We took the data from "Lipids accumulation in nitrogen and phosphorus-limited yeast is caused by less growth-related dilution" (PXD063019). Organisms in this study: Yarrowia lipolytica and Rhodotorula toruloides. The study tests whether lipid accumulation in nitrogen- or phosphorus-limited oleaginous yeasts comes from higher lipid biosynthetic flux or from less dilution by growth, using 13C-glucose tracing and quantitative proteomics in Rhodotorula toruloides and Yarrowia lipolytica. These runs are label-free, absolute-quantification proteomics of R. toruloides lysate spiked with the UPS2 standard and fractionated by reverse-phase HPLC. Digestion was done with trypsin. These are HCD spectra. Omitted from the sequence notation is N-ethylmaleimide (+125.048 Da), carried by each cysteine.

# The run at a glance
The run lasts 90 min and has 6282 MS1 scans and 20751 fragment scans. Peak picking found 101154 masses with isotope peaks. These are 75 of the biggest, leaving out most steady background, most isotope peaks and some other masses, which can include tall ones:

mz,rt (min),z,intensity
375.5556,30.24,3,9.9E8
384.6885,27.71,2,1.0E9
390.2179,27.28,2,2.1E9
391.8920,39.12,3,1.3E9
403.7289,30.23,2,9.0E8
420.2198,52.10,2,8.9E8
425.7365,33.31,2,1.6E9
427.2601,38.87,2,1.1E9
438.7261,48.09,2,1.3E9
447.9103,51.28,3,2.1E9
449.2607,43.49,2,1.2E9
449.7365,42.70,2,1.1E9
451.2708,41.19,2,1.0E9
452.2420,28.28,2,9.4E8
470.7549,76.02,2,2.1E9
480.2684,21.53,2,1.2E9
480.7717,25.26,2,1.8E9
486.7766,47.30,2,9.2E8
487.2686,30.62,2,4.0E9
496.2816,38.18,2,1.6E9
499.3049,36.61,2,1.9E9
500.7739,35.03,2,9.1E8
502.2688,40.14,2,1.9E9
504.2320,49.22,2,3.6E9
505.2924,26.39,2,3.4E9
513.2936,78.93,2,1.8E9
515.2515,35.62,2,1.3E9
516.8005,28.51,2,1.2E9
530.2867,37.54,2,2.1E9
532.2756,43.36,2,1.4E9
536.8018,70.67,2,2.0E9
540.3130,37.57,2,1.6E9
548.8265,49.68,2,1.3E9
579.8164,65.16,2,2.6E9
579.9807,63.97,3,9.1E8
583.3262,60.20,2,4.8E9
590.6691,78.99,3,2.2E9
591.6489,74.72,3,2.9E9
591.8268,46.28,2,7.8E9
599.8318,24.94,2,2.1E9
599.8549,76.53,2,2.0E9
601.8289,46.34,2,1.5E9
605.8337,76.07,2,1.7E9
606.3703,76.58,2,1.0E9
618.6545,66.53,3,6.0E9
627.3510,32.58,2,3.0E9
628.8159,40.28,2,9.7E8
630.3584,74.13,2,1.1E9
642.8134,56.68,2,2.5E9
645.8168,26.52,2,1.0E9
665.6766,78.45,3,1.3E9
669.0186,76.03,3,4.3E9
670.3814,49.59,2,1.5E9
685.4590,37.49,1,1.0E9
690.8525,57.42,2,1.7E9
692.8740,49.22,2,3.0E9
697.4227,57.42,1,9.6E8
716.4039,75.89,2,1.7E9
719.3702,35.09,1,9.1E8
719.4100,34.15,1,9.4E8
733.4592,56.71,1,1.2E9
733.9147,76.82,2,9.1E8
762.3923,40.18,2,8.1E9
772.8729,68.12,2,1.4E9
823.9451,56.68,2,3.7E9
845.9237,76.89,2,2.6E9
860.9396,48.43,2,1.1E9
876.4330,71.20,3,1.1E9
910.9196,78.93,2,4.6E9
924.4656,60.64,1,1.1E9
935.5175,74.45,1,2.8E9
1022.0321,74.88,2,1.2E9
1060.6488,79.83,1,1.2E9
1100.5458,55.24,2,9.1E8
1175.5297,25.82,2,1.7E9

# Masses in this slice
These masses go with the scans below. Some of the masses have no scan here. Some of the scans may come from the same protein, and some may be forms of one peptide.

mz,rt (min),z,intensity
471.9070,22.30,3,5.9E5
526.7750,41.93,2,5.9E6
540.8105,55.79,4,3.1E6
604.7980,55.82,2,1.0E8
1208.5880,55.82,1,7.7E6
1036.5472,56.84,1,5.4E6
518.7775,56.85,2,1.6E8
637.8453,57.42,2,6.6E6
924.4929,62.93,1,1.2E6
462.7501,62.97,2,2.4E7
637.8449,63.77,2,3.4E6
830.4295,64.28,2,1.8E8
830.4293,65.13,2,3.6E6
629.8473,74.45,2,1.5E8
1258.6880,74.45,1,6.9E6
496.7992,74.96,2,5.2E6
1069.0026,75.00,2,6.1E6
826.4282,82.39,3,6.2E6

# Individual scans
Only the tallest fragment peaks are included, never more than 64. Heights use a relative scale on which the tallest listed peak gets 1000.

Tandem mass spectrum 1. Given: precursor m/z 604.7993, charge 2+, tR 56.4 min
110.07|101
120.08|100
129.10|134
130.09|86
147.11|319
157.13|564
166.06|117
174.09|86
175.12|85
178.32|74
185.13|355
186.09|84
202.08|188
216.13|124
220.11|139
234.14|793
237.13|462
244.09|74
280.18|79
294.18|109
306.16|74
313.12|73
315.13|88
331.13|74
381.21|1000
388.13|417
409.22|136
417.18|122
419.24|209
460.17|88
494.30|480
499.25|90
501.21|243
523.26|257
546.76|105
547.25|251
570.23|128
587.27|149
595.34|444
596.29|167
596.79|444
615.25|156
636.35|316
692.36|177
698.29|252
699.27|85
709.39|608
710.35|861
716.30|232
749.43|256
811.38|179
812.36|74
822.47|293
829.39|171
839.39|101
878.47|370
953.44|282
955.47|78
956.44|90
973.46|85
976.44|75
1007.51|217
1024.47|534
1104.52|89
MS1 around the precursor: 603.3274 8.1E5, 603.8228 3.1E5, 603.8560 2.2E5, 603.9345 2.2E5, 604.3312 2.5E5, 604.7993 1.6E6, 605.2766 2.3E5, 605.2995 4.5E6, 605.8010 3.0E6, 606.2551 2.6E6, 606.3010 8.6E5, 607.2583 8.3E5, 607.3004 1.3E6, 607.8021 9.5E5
Best candidate: NSEELLNFSR
P(correct): 99%
Protein: BY PROTMAP: gi|472587108|gb|EMS24607.1| T-complex protein 1 subunit theta [Rhodosporidium toruloides NP11] gi|647394706|emb|CDR35939.1| RHTO0S01e10594g1_1 [Rhodosporidium toruloides] (FGENESH: predicted gene_2.419, A0A0K3C6U1)
Ion assignments:
ion	m/z
Imm-F	120.08
a2	174.09
y1	175.12
b2	202.08
b3-H2O	313.12
b3	331.13
y3	409.22
b4	460.17
y4	523.26
parent-NH3 2+	596.29
y5	636.35
y6	749.43
y7	878.47
y8	1007.51

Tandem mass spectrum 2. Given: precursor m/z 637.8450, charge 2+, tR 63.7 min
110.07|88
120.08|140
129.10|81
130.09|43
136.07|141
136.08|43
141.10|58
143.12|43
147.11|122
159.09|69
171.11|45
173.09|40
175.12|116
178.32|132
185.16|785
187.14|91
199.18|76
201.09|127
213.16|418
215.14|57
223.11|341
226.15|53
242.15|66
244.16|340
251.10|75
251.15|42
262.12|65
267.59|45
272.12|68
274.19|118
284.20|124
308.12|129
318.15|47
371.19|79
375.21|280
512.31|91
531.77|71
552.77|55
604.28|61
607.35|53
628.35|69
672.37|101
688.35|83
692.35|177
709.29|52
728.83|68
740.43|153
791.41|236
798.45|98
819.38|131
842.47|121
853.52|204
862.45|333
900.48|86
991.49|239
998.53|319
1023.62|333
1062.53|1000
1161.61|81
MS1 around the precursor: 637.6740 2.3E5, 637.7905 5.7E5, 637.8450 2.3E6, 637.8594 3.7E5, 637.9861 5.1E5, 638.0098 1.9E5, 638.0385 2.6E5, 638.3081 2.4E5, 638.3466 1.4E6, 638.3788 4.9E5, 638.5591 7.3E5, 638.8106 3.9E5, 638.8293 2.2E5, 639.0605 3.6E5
Best candidate: LVAEAVM(ox)AVMPK
P(correct): 98%
Protein: BY PROTMAP: gi|472587108|gb|EMS24607.1| T-complex protein 1 subunit theta [Rhodosporidium toruloides NP11] gi|647394706|emb|CDR35939.1| RHTO0S01e10594g1_1 [Rhodosporidium toruloides] (FGENESH: predicted gene_2.419, A0A0K3C6U1)
Ion assignments:
ion	m/z
y1-H2O	129.10
y1-NH3	130.09
int. VA-CO	143.12
y1	147.11
int. VA	171.11
int. AE-CO	173.09
a2	185.16
int. AE	201.09
b2	213.16
y2-H2O	226.15
y2	244.16
int. AEA	272.12
b3	284.20
int. VAEA	371.19
y3	375.21
y10 2+	531.77
y6-CH4SO	628.35
y6	692.35
y7	791.41
y8-CH4SO	798.45
y8	862.45
b9	900.48
y9	991.49
y10-CH4SO	998.53
y10	1062.53
y11	1161.61

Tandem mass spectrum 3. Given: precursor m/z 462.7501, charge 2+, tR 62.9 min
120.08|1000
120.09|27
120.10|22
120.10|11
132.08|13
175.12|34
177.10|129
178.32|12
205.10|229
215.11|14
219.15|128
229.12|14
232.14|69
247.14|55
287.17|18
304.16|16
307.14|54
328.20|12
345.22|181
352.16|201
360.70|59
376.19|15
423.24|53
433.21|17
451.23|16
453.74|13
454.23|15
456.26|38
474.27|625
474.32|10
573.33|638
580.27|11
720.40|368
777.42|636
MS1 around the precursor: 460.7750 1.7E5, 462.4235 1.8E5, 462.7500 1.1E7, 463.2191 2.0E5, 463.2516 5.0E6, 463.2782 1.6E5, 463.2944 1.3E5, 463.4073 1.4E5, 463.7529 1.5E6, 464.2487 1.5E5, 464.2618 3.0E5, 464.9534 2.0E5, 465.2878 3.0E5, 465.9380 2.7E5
Best candidate: FGFVEIGR
P(correct): 99%
Protein: RHTO0S01e14730g1_1 (RHTO0S_01e14730g, A0A061AN10)
Ion assignments:
ion	m/z
Imm-F	120.08
y1	175.12
a2	177.10
b2	205.10
y2-NH3	215.11
int. FV-CO	219.15
int. VE	229.12
y2	232.14
int. FV	247.14
y5 2+	287.17
int. GFV	304.16
y3-NH3	328.20
y3	345.22
b3	352.16
y6 2+	360.70
int. FVE	376.19
a4	423.24
int. GFVE	433.21
b4	451.23
parent-H2O 2+	453.74
y4-H2O	456.26
y4	474.27
y5	573.33
b5	580.27
y6	720.40
y7	777.42

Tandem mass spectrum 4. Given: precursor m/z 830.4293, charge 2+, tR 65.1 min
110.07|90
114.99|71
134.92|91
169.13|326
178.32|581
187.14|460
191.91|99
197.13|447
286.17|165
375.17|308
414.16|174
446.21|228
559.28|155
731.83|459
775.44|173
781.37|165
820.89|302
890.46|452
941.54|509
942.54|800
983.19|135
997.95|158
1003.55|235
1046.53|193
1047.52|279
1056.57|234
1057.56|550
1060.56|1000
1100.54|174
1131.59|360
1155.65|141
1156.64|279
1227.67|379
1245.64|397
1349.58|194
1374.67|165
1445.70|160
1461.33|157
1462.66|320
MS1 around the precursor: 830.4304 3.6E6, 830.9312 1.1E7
Best candidate: TLAENAGLDATEVLSR
P(correct): 99%
Protein: BY PROTMAP: gi|472587108|gb|EMS24607.1| T-complex protein 1 subunit theta [Rhodosporidium toruloides NP11] gi|647394706|emb|CDR35939.1| RHTO0S01e10594g1_1 [Rhodosporidium toruloides] (FGENESH: predicted gene_2.419, A0A0K3C6U1)
Ion assignments:
ion	m/z
a2	187.14
b2-H2O	197.13
b3	286.17
y8	890.46
y9	1003.55
y10	1060.56
y11	1131.59
y12	1245.64
y13	1374.67
y14	1445.70

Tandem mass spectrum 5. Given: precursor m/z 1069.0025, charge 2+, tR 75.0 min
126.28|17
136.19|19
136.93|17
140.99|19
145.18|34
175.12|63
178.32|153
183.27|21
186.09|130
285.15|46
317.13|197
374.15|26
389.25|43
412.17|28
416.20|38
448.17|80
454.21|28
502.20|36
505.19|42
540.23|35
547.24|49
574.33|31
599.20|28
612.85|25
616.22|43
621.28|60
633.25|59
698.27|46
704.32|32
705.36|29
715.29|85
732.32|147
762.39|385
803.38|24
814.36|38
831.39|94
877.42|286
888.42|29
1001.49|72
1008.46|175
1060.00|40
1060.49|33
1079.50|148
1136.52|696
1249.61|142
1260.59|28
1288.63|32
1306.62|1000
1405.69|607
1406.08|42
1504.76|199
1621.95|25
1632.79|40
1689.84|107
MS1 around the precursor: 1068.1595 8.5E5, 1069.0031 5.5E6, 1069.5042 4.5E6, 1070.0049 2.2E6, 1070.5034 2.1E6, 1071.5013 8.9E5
Best candidate: GQMMGQVVGLGAMN(deam)GMNATLR
P(correct): 99%
Protein: BY PROTMAP: gi|647398343|emb|CDR42166.1| RHTO0S06e10528g1_1 [Rhodosporidium toruloides] (FGENESH: predicted gene_3.602, A0A0K3CCN0)
Ion assignments:
ion	m/z
y1	175.12
b2	186.09
int. GQV	285.15
b3	317.13
int. GMNA	374.15
y3	389.25
int. MGQV	416.20
b4	448.17
b5	505.19
y5	574.33
b6-NH3	616.22
b6	633.25
a7	704.32
b7-NH3	715.29
b7	732.32
y7	762.39
b8-NH3	814.36
b8	831.39
y8	877.42
b10	1001.49
y9	1008.46
parent-H2O 2+	1060.00
parent-NH3 2+	1060.49
y10	1079.50
y11	1136.52
y12	1249.61
b13	1260.59
y13	1306.62
y14	1405.69
y15	1504.76
y17	1689.84

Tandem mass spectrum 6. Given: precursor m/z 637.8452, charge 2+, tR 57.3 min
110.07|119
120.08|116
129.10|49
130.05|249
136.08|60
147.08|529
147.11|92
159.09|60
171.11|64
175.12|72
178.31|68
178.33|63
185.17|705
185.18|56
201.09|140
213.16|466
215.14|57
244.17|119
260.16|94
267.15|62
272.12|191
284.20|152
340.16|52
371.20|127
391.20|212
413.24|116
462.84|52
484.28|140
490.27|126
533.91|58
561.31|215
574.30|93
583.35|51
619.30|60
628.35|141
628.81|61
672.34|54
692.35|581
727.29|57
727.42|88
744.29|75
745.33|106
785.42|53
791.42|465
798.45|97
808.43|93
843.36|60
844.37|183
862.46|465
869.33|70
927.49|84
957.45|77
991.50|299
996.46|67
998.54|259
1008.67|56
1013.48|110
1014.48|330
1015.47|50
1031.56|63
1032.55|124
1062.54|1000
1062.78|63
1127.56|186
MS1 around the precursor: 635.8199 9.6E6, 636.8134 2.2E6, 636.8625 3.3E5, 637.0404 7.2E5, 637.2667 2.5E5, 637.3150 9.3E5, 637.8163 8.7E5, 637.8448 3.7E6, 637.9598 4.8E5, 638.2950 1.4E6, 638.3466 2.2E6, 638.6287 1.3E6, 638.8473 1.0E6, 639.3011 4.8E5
Same precursor as scan 2, but 6 min earlier. A modification may sit on another residue here, which would move the fragments between the two sites. Recurring here: that scan's b3, y1, y2, y6, y7, y8, y9 and y10.
Best candidate: LVAEAVMAVM(ox)PK
P(correct): 99%
Protein: BY PROTMAP: gi|472587108|gb|EMS24607.1| T-complex protein 1 subunit theta [Rhodosporidium toruloides NP11] gi|647394706|emb|CDR35939.1| RHTO0S01e10594g1_1 [Rhodosporidium toruloides] (FGENESH: predicted gene_2.419, A0A0K3C6U1)
Ion assignments:
ion	m/z
y1-H2O	129.10
y1	147.11
int. VA	171.11
a2	185.17
int. AE	201.09
b2	213.16
y2	244.17
int. AEA	272.12
b3	284.20
int. VAEA	371.20
y3	391.20
b4	413.24
b5	484.28
y4	490.27
y5	561.31
b6	583.35
y6-CH4SO	628.35
y6	692.35
y7-CH4SO	727.42
b8	785.42
y7	791.42
y8-CH4SO	798.45
y8	862.46
y9	991.50
y10-CH4SO	998.54
y10	1062.54

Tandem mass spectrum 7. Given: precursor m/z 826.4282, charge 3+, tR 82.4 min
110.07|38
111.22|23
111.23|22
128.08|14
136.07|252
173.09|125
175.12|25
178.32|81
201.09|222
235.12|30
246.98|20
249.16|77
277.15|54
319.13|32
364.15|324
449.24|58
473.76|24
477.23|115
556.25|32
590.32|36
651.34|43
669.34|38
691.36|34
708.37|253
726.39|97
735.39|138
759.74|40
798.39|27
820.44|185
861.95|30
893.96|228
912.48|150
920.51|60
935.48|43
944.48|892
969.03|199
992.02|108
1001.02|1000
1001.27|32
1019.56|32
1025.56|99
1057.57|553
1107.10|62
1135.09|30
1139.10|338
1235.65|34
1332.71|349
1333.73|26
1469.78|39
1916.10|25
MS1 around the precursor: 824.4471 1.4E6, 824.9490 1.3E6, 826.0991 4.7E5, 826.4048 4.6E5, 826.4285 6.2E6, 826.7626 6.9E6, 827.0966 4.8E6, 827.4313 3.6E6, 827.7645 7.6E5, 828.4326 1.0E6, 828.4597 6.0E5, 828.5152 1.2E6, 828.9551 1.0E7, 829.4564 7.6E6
Best candidate: AEYLLTM(ox)GLHPSEVVLGYELAR
P(correct): 99%
Protein: BY PROTMAP: gi|472587108|gb|EMS24607.1| T-complex protein 1 subunit theta [Rhodosporidium toruloides NP11] gi|647394706|emb|CDR35939.1| RHTO0S01e10594g1_1 [Rhodosporidium toruloides] (FGENESH: predicted gene_2.419, A0A0K3C6U1)
Ion assignments:
ion	m/z
Imm-H	110.07
Imm-Y	136.07
a2	173.09
y1	175.12
b2	201.09
int. HP	235.12
int. YL-CO	249.16
int. YL	277.15
b3	364.15
a4	449.24
b4	477.23
b5	590.32
y5	651.34
b6	691.36
y6	708.37
y13-H2O 2+	726.39
y13 2+	735.39
y20 3+	759.74
y15 2+	820.44
y16 2+	893.96
y17-CH4SO 2+	912.48
y8	920.51
y17-H2O 2+	935.48
y17 2+	944.48
y18-CH4SO 2+	969.03
y18-H2O 2+	992.02
y18 2+	1001.02
y19-CH4SO 2+	1025.56
y19 2+	1057.57
y20-CH4SO 2+	1107.10
y20 2+	1139.10
y11	1235.65
y12	1332.71
y13	1469.78

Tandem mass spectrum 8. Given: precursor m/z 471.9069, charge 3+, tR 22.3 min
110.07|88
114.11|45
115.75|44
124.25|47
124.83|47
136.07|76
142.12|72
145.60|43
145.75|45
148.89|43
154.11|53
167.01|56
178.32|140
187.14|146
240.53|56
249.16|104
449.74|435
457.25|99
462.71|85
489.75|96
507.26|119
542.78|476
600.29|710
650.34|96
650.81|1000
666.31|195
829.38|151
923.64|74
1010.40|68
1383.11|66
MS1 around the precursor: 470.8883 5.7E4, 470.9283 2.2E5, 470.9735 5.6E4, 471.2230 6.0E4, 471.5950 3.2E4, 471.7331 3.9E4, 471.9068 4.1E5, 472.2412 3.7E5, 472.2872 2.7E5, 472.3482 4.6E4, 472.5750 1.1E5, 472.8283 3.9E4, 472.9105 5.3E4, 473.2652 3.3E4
Best candidate: ITDADGREVPGQR
P(correct): 99%
Protein: Pre-mRNA-splicing factor ISY1 (FGENESH: predicted gene_1.160, A0A061AIR9)
Ion assignments:
ion	m/z
a2	187.14
y8 2+	449.74
y4	457.25
y9 2+	507.26
y10 2+	542.78
y11 2+	600.29
y12 2+	650.81

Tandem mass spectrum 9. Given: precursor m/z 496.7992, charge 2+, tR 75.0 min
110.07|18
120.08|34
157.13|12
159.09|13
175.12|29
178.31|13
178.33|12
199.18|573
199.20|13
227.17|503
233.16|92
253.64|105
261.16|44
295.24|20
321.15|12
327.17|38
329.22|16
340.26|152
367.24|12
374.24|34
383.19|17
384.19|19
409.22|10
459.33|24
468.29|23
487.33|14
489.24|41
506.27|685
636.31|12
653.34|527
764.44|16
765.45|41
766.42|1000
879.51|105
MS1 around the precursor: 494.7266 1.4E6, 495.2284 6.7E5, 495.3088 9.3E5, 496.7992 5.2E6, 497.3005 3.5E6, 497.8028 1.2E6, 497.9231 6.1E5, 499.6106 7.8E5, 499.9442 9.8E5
Best candidate: LLLFPAYR
P(correct): 99%
Protein: Alpha-1,3-glucosyltransferase (FGENESH: predicted gene_6.437, A0A0K3CD36)
Ion assignments:
ion	m/z
Imm-F	120.08
y1	175.12
a2	199.18
b2	227.17
int. LF-CO	233.16
y4 2+	253.64
int. LF	261.16
y2-NH3	321.15
y5 2+	327.17
b3	340.26
int. LLF	374.24
y3	409.22
a4	459.33
b4	487.33
y4-NH3	489.24
y4	506.27
y5-NH3	636.31
y5	653.34
y6	766.42
y7	879.51

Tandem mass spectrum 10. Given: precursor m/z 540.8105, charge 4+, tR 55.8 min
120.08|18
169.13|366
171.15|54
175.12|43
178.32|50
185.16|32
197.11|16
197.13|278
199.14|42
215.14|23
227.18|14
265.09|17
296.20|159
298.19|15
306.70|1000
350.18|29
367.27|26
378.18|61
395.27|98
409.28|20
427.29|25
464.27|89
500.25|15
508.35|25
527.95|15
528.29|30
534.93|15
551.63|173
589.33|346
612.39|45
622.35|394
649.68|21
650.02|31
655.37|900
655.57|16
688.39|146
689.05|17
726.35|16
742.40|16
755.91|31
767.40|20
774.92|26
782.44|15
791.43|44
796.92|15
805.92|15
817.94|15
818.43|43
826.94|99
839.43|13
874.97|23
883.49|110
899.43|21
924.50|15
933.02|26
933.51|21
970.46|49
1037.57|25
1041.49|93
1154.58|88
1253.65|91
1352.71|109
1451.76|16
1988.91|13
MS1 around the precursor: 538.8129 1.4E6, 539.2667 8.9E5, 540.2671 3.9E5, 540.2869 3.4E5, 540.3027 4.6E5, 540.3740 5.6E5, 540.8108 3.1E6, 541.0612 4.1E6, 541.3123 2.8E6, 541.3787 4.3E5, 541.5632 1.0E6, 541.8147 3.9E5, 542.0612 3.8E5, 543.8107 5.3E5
Best candidate: PVVVIAATNRPDSLDPALRR
P(correct): 99%
Protein: RHTO0S02e10418g1_1 (RHTO0S_02e10418g, A0A061ANZ6)
Ion assignments:
ion	m/z
a2	169.13
int. VV-CO	171.15
y1	175.12
b2	197.13
int. VV	199.14
b3	296.20
y5-NH3 2+	298.19
y5 2+	306.70
a4	367.27
b4	395.27
y8 2+	464.27
b5	508.35
y14 3+	527.95
y15 3+	551.63
y16 3+	589.33
y5	612.39
y17 3+	622.35
y18 3+	655.37
y19 3+	688.39
y13 2+	755.91
b15 2+	774.92
y14 2+	791.43
y15-H2O 2+	817.94
y15-NH3 2+	818.43
y15 2+	826.94
y16-NH3 2+	874.97
y16 2+	883.49
y17-NH3 2+	924.50
y17 2+	933.02

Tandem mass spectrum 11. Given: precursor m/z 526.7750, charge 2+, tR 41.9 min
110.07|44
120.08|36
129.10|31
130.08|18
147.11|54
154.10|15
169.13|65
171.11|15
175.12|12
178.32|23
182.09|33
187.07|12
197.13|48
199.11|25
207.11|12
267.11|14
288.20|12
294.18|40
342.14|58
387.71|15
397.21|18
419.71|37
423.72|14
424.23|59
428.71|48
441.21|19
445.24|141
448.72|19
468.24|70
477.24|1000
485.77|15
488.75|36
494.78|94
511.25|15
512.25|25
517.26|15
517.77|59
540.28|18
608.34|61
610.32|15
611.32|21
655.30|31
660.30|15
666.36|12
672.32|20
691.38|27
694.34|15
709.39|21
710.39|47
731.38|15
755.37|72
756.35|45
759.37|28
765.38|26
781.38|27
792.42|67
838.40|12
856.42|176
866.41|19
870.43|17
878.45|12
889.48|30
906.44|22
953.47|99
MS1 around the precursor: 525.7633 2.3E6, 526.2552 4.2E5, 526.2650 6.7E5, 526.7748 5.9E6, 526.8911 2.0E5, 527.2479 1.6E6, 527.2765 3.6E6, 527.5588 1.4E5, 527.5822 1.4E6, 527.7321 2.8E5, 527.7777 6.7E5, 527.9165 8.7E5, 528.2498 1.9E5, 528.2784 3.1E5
Best candidate: VPTM(ox)GSGLFK
P(correct): 99%
Protein: BY PROTMAP: gi|472587108|gb|EMS24607.1| T-complex protein 1 subunit theta [Rhodosporidium toruloides NP11] gi|647394706|emb|CDR35939.1| RHTO0S01e10594g1_1 [Rhodosporidium toruloides] (FGENESH: predicted gene_2.419, A0A0K3C6U1)
Ion assignments:
ion	m/z
Imm-F	120.08
y1-H2O	129.10
y1-NH3	130.08
y1	147.11
a2	169.13
int. GL	171.11
b2	197.13
int. PT	199.11
y2	294.18
y8-H2O 2+	419.71
y8 2+	428.71
y9-CH4SO 2+	445.24
y9-H2O 2+	468.24
y9 2+	477.24
parent-CH4SO 2+	494.78
parent-H2O 2+	517.77
y6	608.34
y7-CH4SO	691.38
y7	755.37
b8	759.37
y8-CH4SO	792.42
y8	856.42
y9-CH4SO	889.48
b9	906.44
y9	953.47

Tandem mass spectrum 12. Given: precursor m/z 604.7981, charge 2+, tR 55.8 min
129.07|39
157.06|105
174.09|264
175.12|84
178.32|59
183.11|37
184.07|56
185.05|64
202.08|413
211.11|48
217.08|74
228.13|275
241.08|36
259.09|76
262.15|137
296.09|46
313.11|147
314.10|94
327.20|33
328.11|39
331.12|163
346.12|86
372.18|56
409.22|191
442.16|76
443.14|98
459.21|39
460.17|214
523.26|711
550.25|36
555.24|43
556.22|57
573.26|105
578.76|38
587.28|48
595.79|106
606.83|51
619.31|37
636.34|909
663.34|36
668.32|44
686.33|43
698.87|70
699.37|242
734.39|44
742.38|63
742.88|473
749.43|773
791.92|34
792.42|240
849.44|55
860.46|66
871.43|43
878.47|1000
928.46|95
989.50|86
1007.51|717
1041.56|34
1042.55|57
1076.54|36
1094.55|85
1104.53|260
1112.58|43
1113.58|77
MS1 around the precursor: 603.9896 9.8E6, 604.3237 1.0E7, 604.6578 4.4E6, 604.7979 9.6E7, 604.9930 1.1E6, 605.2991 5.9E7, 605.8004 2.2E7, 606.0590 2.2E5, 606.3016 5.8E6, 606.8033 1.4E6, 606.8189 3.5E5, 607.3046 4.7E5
Same precursor as scan 1. Shared peaks include that scan's b4, y1, y3, y4, y5, y6, y7 and y8.
Best candidate: NSEELLNFSR
P(correct): 99%
Protein: BY PROTMAP: gi|472587108|gb|EMS24607.1| T-complex protein 1 subunit theta [Rhodosporidium toruloides NP11] gi|647394706|emb|CDR35939.1| RHTO0S01e10594g1_1 [Rhodosporidium toruloides] (FGENESH: predicted gene_2.419, A0A0K3C6U1)
Ion assignments:
ion	m/z
a2	174.09
y1	175.12
b2-H2O	184.07
b2-NH3	185.05
b2	202.08
int. SE	217.08
int. EE-H2O	241.08
int. EE	259.09
y2	262.15
b3-H2O	313.11
b3-NH3	314.10
int. SEE-H2O	328.11
b3	331.12
int. SEE	346.12
int. EEL	372.18
y3	409.22
b4-H2O	442.16
b4-NH3	443.14
int. SEEL	459.21
b4	460.17
y4	523.26
b5-H2O	555.24
b5-NH3	556.22
b5	573.26
parent-H2O 2+	595.79
y5-NH3	619.31
y5	636.34
b6-H2O	668.32
b6	686.33
y6	749.43
y7-H2O	860.46
y7	878.47
y8-H2O	989.50
y8	1007.51
y9-H2O	1076.54
y9	1094.55
Likely interfering peptide: LNVSGGAVALGHALGSSGSR [z=3] - b2 228.13, b3 327.20, y6 550.25, y7 663.34, y9 871.43, y10 928.46, y12 1112.58

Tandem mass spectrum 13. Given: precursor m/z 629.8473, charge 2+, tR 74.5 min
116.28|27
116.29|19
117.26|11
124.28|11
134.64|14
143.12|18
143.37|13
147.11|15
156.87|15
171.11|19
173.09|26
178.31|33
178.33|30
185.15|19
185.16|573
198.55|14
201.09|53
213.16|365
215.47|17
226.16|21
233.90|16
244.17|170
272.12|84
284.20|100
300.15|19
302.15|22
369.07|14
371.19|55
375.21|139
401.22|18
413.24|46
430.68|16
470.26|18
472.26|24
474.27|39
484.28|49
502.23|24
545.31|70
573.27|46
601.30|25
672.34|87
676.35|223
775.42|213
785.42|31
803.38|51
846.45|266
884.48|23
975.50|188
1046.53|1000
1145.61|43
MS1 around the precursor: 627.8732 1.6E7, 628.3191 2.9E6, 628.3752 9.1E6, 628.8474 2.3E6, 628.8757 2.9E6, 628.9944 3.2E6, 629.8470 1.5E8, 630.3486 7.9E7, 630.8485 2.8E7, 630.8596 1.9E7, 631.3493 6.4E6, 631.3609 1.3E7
Compared with scan 2, the neutral mass is about 16.00 Da lighter. Shared peaks include scan 2's b2, b3, y1, y2 and y3. Shifted by that mass: scan 2's b9 to 884.48, y6 to 676.35, y7 to 775.42, y8 to 846.45, y9 to 975.50.
Best candidate: LVAEAVMAVMPK
P(correct): 99%
Protein: BY PROTMAP: gi|472587108|gb|EMS24607.1| T-complex protein 1 subunit theta [Rhodosporidium toruloides NP11] gi|647394706|emb|CDR35939.1| RHTO0S01e10594g1_1 [Rhodosporidium toruloides] (FGENESH: predicted gene_2.419, A0A0K3C6U1)
Ion assignments:
ion	m/z
int. VA-CO	143.12
y1	147.11
int. VA	171.11
int. AE-CO	173.09
a2	185.16
int. AE	201.09
b2	213.16
y2-H2O	226.16
y2	244.17
int. AEA	272.12
b3	284.20
int. VAE	300.15
int. AVM	302.15
int. VAEA	371.19
y3	375.21
b4	413.24
y4	474.27
b5	484.28
y5	545.31
y6	676.35
y7	775.42
b8	785.42
y8	846.45
b9	884.48
y9	975.50
y10	1046.53
y11	1145.61

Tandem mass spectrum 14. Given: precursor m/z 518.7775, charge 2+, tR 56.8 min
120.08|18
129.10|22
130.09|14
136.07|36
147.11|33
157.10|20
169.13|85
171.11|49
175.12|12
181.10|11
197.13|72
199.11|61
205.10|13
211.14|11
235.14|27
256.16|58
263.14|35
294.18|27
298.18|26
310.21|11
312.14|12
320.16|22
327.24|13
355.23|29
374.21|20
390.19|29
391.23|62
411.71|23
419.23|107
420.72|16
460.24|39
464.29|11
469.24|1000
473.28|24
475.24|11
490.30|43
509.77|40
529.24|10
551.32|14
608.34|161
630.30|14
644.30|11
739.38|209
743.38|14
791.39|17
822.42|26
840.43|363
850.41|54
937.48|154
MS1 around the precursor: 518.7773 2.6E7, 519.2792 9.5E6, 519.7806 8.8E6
Against scan 11, this peptide measures about 15.99 Da lighter. The peaks in common include that scan's b2, y1, y2 and y6. Moved by the same mass, divided by the ion's charge: that scan's b8 to 743.38, y7 to 739.38, y8 to 840.43, y8 2+ to 420.72, y9 to 937.48.
Best candidate: VPTMGSGLFK
P(correct): 99%
Protein: BY PROTMAP: gi|472587108|gb|EMS24607.1| T-complex protein 1 subunit theta [Rhodosporidium toruloides NP11] gi|647394706|emb|CDR35939.1| RHTO0S01e10594g1_1 [Rhodosporidium toruloides] (FGENESH: predicted gene_2.419, A0A0K3C6U1)
Ion assignments:
ion	m/z
Imm-F	120.08
y1-H2O	129.10
y1-NH3	130.09
y1	147.11
a2	169.13
int. GL	171.11
int. PT-H2O	181.10
b2	197.13
int. PT	199.11
y2	294.18
b3	298.18
y8-H2O 2+	411.71
y8 2+	420.72
y9-H2O 2+	460.24
y4	464.29
y9 2+	469.24
parent-H2O 2+	509.77
y5	551.32
y6	608.34
b7	630.30
y7	739.38
b8	743.38
y8-H2O	822.42
y8	840.43
y9	937.48

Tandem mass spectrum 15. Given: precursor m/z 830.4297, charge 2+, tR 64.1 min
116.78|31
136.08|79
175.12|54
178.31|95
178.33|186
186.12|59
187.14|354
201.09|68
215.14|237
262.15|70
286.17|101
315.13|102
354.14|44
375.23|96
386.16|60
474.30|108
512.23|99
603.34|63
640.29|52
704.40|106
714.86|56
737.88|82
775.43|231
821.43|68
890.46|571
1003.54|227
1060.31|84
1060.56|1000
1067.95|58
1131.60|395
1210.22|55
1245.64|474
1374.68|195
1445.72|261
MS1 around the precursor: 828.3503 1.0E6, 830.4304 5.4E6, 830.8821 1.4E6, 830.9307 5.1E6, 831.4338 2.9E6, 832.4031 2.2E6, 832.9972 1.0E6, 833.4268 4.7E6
The same precursor as scan 4. The peaks in common include scan 4's b3, y8, y9, y10, y11, y12, y13 and y14.
Best candidate: TLAENAGLDATEVLSR
P(correct): 99%
Protein: BY PROTMAP: gi|472587108|gb|EMS24607.1| T-complex protein 1 subunit theta [Rhodosporidium toruloides NP11] gi|647394706|emb|CDR35939.1| RHTO0S01e10594g1_1 [Rhodosporidium toruloides] (FGENESH: predicted gene_2.419, A0A0K3C6U1)
Ion assignments:
ion	m/z
y1	175.12
a2	187.14
int. AE	201.09
b2	215.14
y2	262.15
b3	286.17
int. AEN	315.13
y3	375.23
int. AENA	386.16
y4	474.30
b5-NH3	512.23
y5	603.34
b7-NH3	640.29
y6	704.40
y14-NH3 2+	714.86
y7	775.43
parent-H2O 2+	821.43
y8	890.46
y9	1003.54
y10	1060.56
y11	1131.60
y12	1245.64
y13	1374.68
y14	1445.72

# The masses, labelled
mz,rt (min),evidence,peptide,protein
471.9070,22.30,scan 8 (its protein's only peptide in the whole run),ITDADGREVPGQR,Pre-mRNA-splicing factor ISY1 (A0A061AIR9) (rests on one peptide)
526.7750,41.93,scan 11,VPTM(ox)GSGLFK,BY PROTMAP: gi|472587108|gb|EMS24607.1| T-complex protein 1 subunit theta [Rhodosporidium toruloides NP11] gi|647394706|emb|CDR35939.1| RHTO0S01e10594g1_1 [Rhodosporidium toruloides] (A0A0K3C6U1)
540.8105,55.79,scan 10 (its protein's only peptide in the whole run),PVVVIAATNRPDSLDPALRR,RHTO0S02e10418g1_1 (A0A061ANZ6) (rests on one peptide)
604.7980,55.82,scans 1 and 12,NSEELLNFSR,BY PROTMAP: gi|472587108|gb|EMS24607.1| T-complex protein 1 subunit theta [Rhodosporidium toruloides NP11] gi|647394706|emb|CDR35939.1| RHTO0S01e10594g1_1 [Rhodosporidium toruloides] (A0A0K3C6U1)
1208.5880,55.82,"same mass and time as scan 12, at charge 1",NSEELLNFSR,BY PROTMAP: gi|472587108|gb|EMS24607.1| T-complex protein 1 subunit theta [Rhodosporidium toruloides NP11] gi|647394706|emb|CDR35939.1| RHTO0S01e10594g1_1 [Rhodosporidium toruloides] (A0A0K3C6U1)
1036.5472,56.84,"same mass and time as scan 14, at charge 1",VPTMGSGLFK,BY PROTMAP: gi|472587108|gb|EMS24607.1| T-complex protein 1 subunit theta [Rhodosporidium toruloides NP11] gi|647394706|emb|CDR35939.1| RHTO0S01e10594g1_1 [Rhodosporidium toruloides] (A0A0K3C6U1)
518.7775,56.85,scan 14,VPTMGSGLFK,BY PROTMAP: gi|472587108|gb|EMS24607.1| T-complex protein 1 subunit theta [Rhodosporidium toruloides NP11] gi|647394706|emb|CDR35939.1| RHTO0S01e10594g1_1 [Rhodosporidium toruloides] (A0A0K3C6U1)
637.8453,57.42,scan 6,LVAEAVMAVM(ox)PK,BY PROTMAP: gi|472587108|gb|EMS24607.1| T-complex protein 1 subunit theta [Rhodosporidium toruloides NP11] gi|647394706|emb|CDR35939.1| RHTO0S01e10594g1_1 [Rhodosporidium toruloides] (A0A0K3C6U1)
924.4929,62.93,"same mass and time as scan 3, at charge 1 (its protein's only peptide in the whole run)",FGFVEIGR,RHTO0S01e14730g1_1 (A0A061AN10) (rests on one peptide)
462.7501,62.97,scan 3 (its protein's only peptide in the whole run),FGFVEIGR,RHTO0S01e14730g1_1 (A0A061AN10) (rests on one peptide)
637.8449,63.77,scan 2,LVAEAVM(ox)AVMPK,BY PROTMAP: gi|472587108|gb|EMS24607.1| T-complex protein 1 subunit theta [Rhodosporidium toruloides NP11] gi|647394706|emb|CDR35939.1| RHTO0S01e10594g1_1 [Rhodosporidium toruloides] (A0A0K3C6U1)
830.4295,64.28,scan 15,TLAENAGLDATEVLSR,BY PROTMAP: gi|472587108|gb|EMS24607.1| T-complex protein 1 subunit theta [Rhodosporidium toruloides NP11] gi|647394706|emb|CDR35939.1| RHTO0S01e10594g1_1 [Rhodosporidium toruloides] (A0A0K3C6U1)
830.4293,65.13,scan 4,TLAENAGLDATEVLSR,BY PROTMAP: gi|472587108|gb|EMS24607.1| T-complex protein 1 subunit theta [Rhodosporidium toruloides NP11] gi|647394706|emb|CDR35939.1| RHTO0S01e10594g1_1 [Rhodosporidium toruloides] (A0A0K3C6U1)
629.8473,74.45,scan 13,LVAEAVMAVMPK,BY PROTMAP: gi|472587108|gb|EMS24607.1| T-complex protein 1 subunit theta [Rhodosporidium toruloides NP11] gi|647394706|emb|CDR35939.1| RHTO0S01e10594g1_1 [Rhodosporidium toruloides] (A0A0K3C6U1)
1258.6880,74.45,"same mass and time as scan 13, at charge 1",LVAEAVMAVMPK,BY PROTMAP: gi|472587108|gb|EMS24607.1| T-complex protein 1 subunit theta [Rhodosporidium toruloides NP11] gi|647394706|emb|CDR35939.1| RHTO0S01e10594g1_1 [Rhodosporidium toruloides] (A0A0K3C6U1)
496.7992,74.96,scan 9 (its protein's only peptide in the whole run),LLLFPAYR,"Alpha-1,3-glucosyltransferase (A0A0K3CD36) (rests on one peptide)"
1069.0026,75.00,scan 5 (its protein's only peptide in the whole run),GQMMGQVVGLGAMN(deam)GMNATLR,BY PROTMAP: gi|647398343|emb|CDR42166.1| RHTO0S06e10528g1_1 [Rhodosporidium toruloides] (A0A0K3CCN0) (rests on one peptide)
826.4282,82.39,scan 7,AEYLLTM(ox)GLHPSEVVLGYELAR,BY PROTMAP: gi|472587108|gb|EMS24607.1| T-complex protein 1 subunit theta [Rhodosporidium toruloides NP11] gi|647394706|emb|CDR35939.1| RHTO0S01e10594g1_1 [Rhodosporidium toruloides] (A0A0K3C6U1)

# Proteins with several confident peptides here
- Scans 1, 2, 4, 6, 7, 11, 12, 13, 14 and 15: 5 peptides of BY PROTMAP: gi|472587108|gb|EMS24607.1| T-complex protein 1 subunit theta [Rhodosporidium toruloides NP11] gi|647394706|emb|CDR35939.1| RHTO0S01e10594g1_1 [Rhodosporidium toruloides] (FGENESH: predicted gene_2.419, A0A0K3C6U1). These scans cover residues 5-14, 123-144, 190-201, 270-279 and 460-475 of its 555 residues.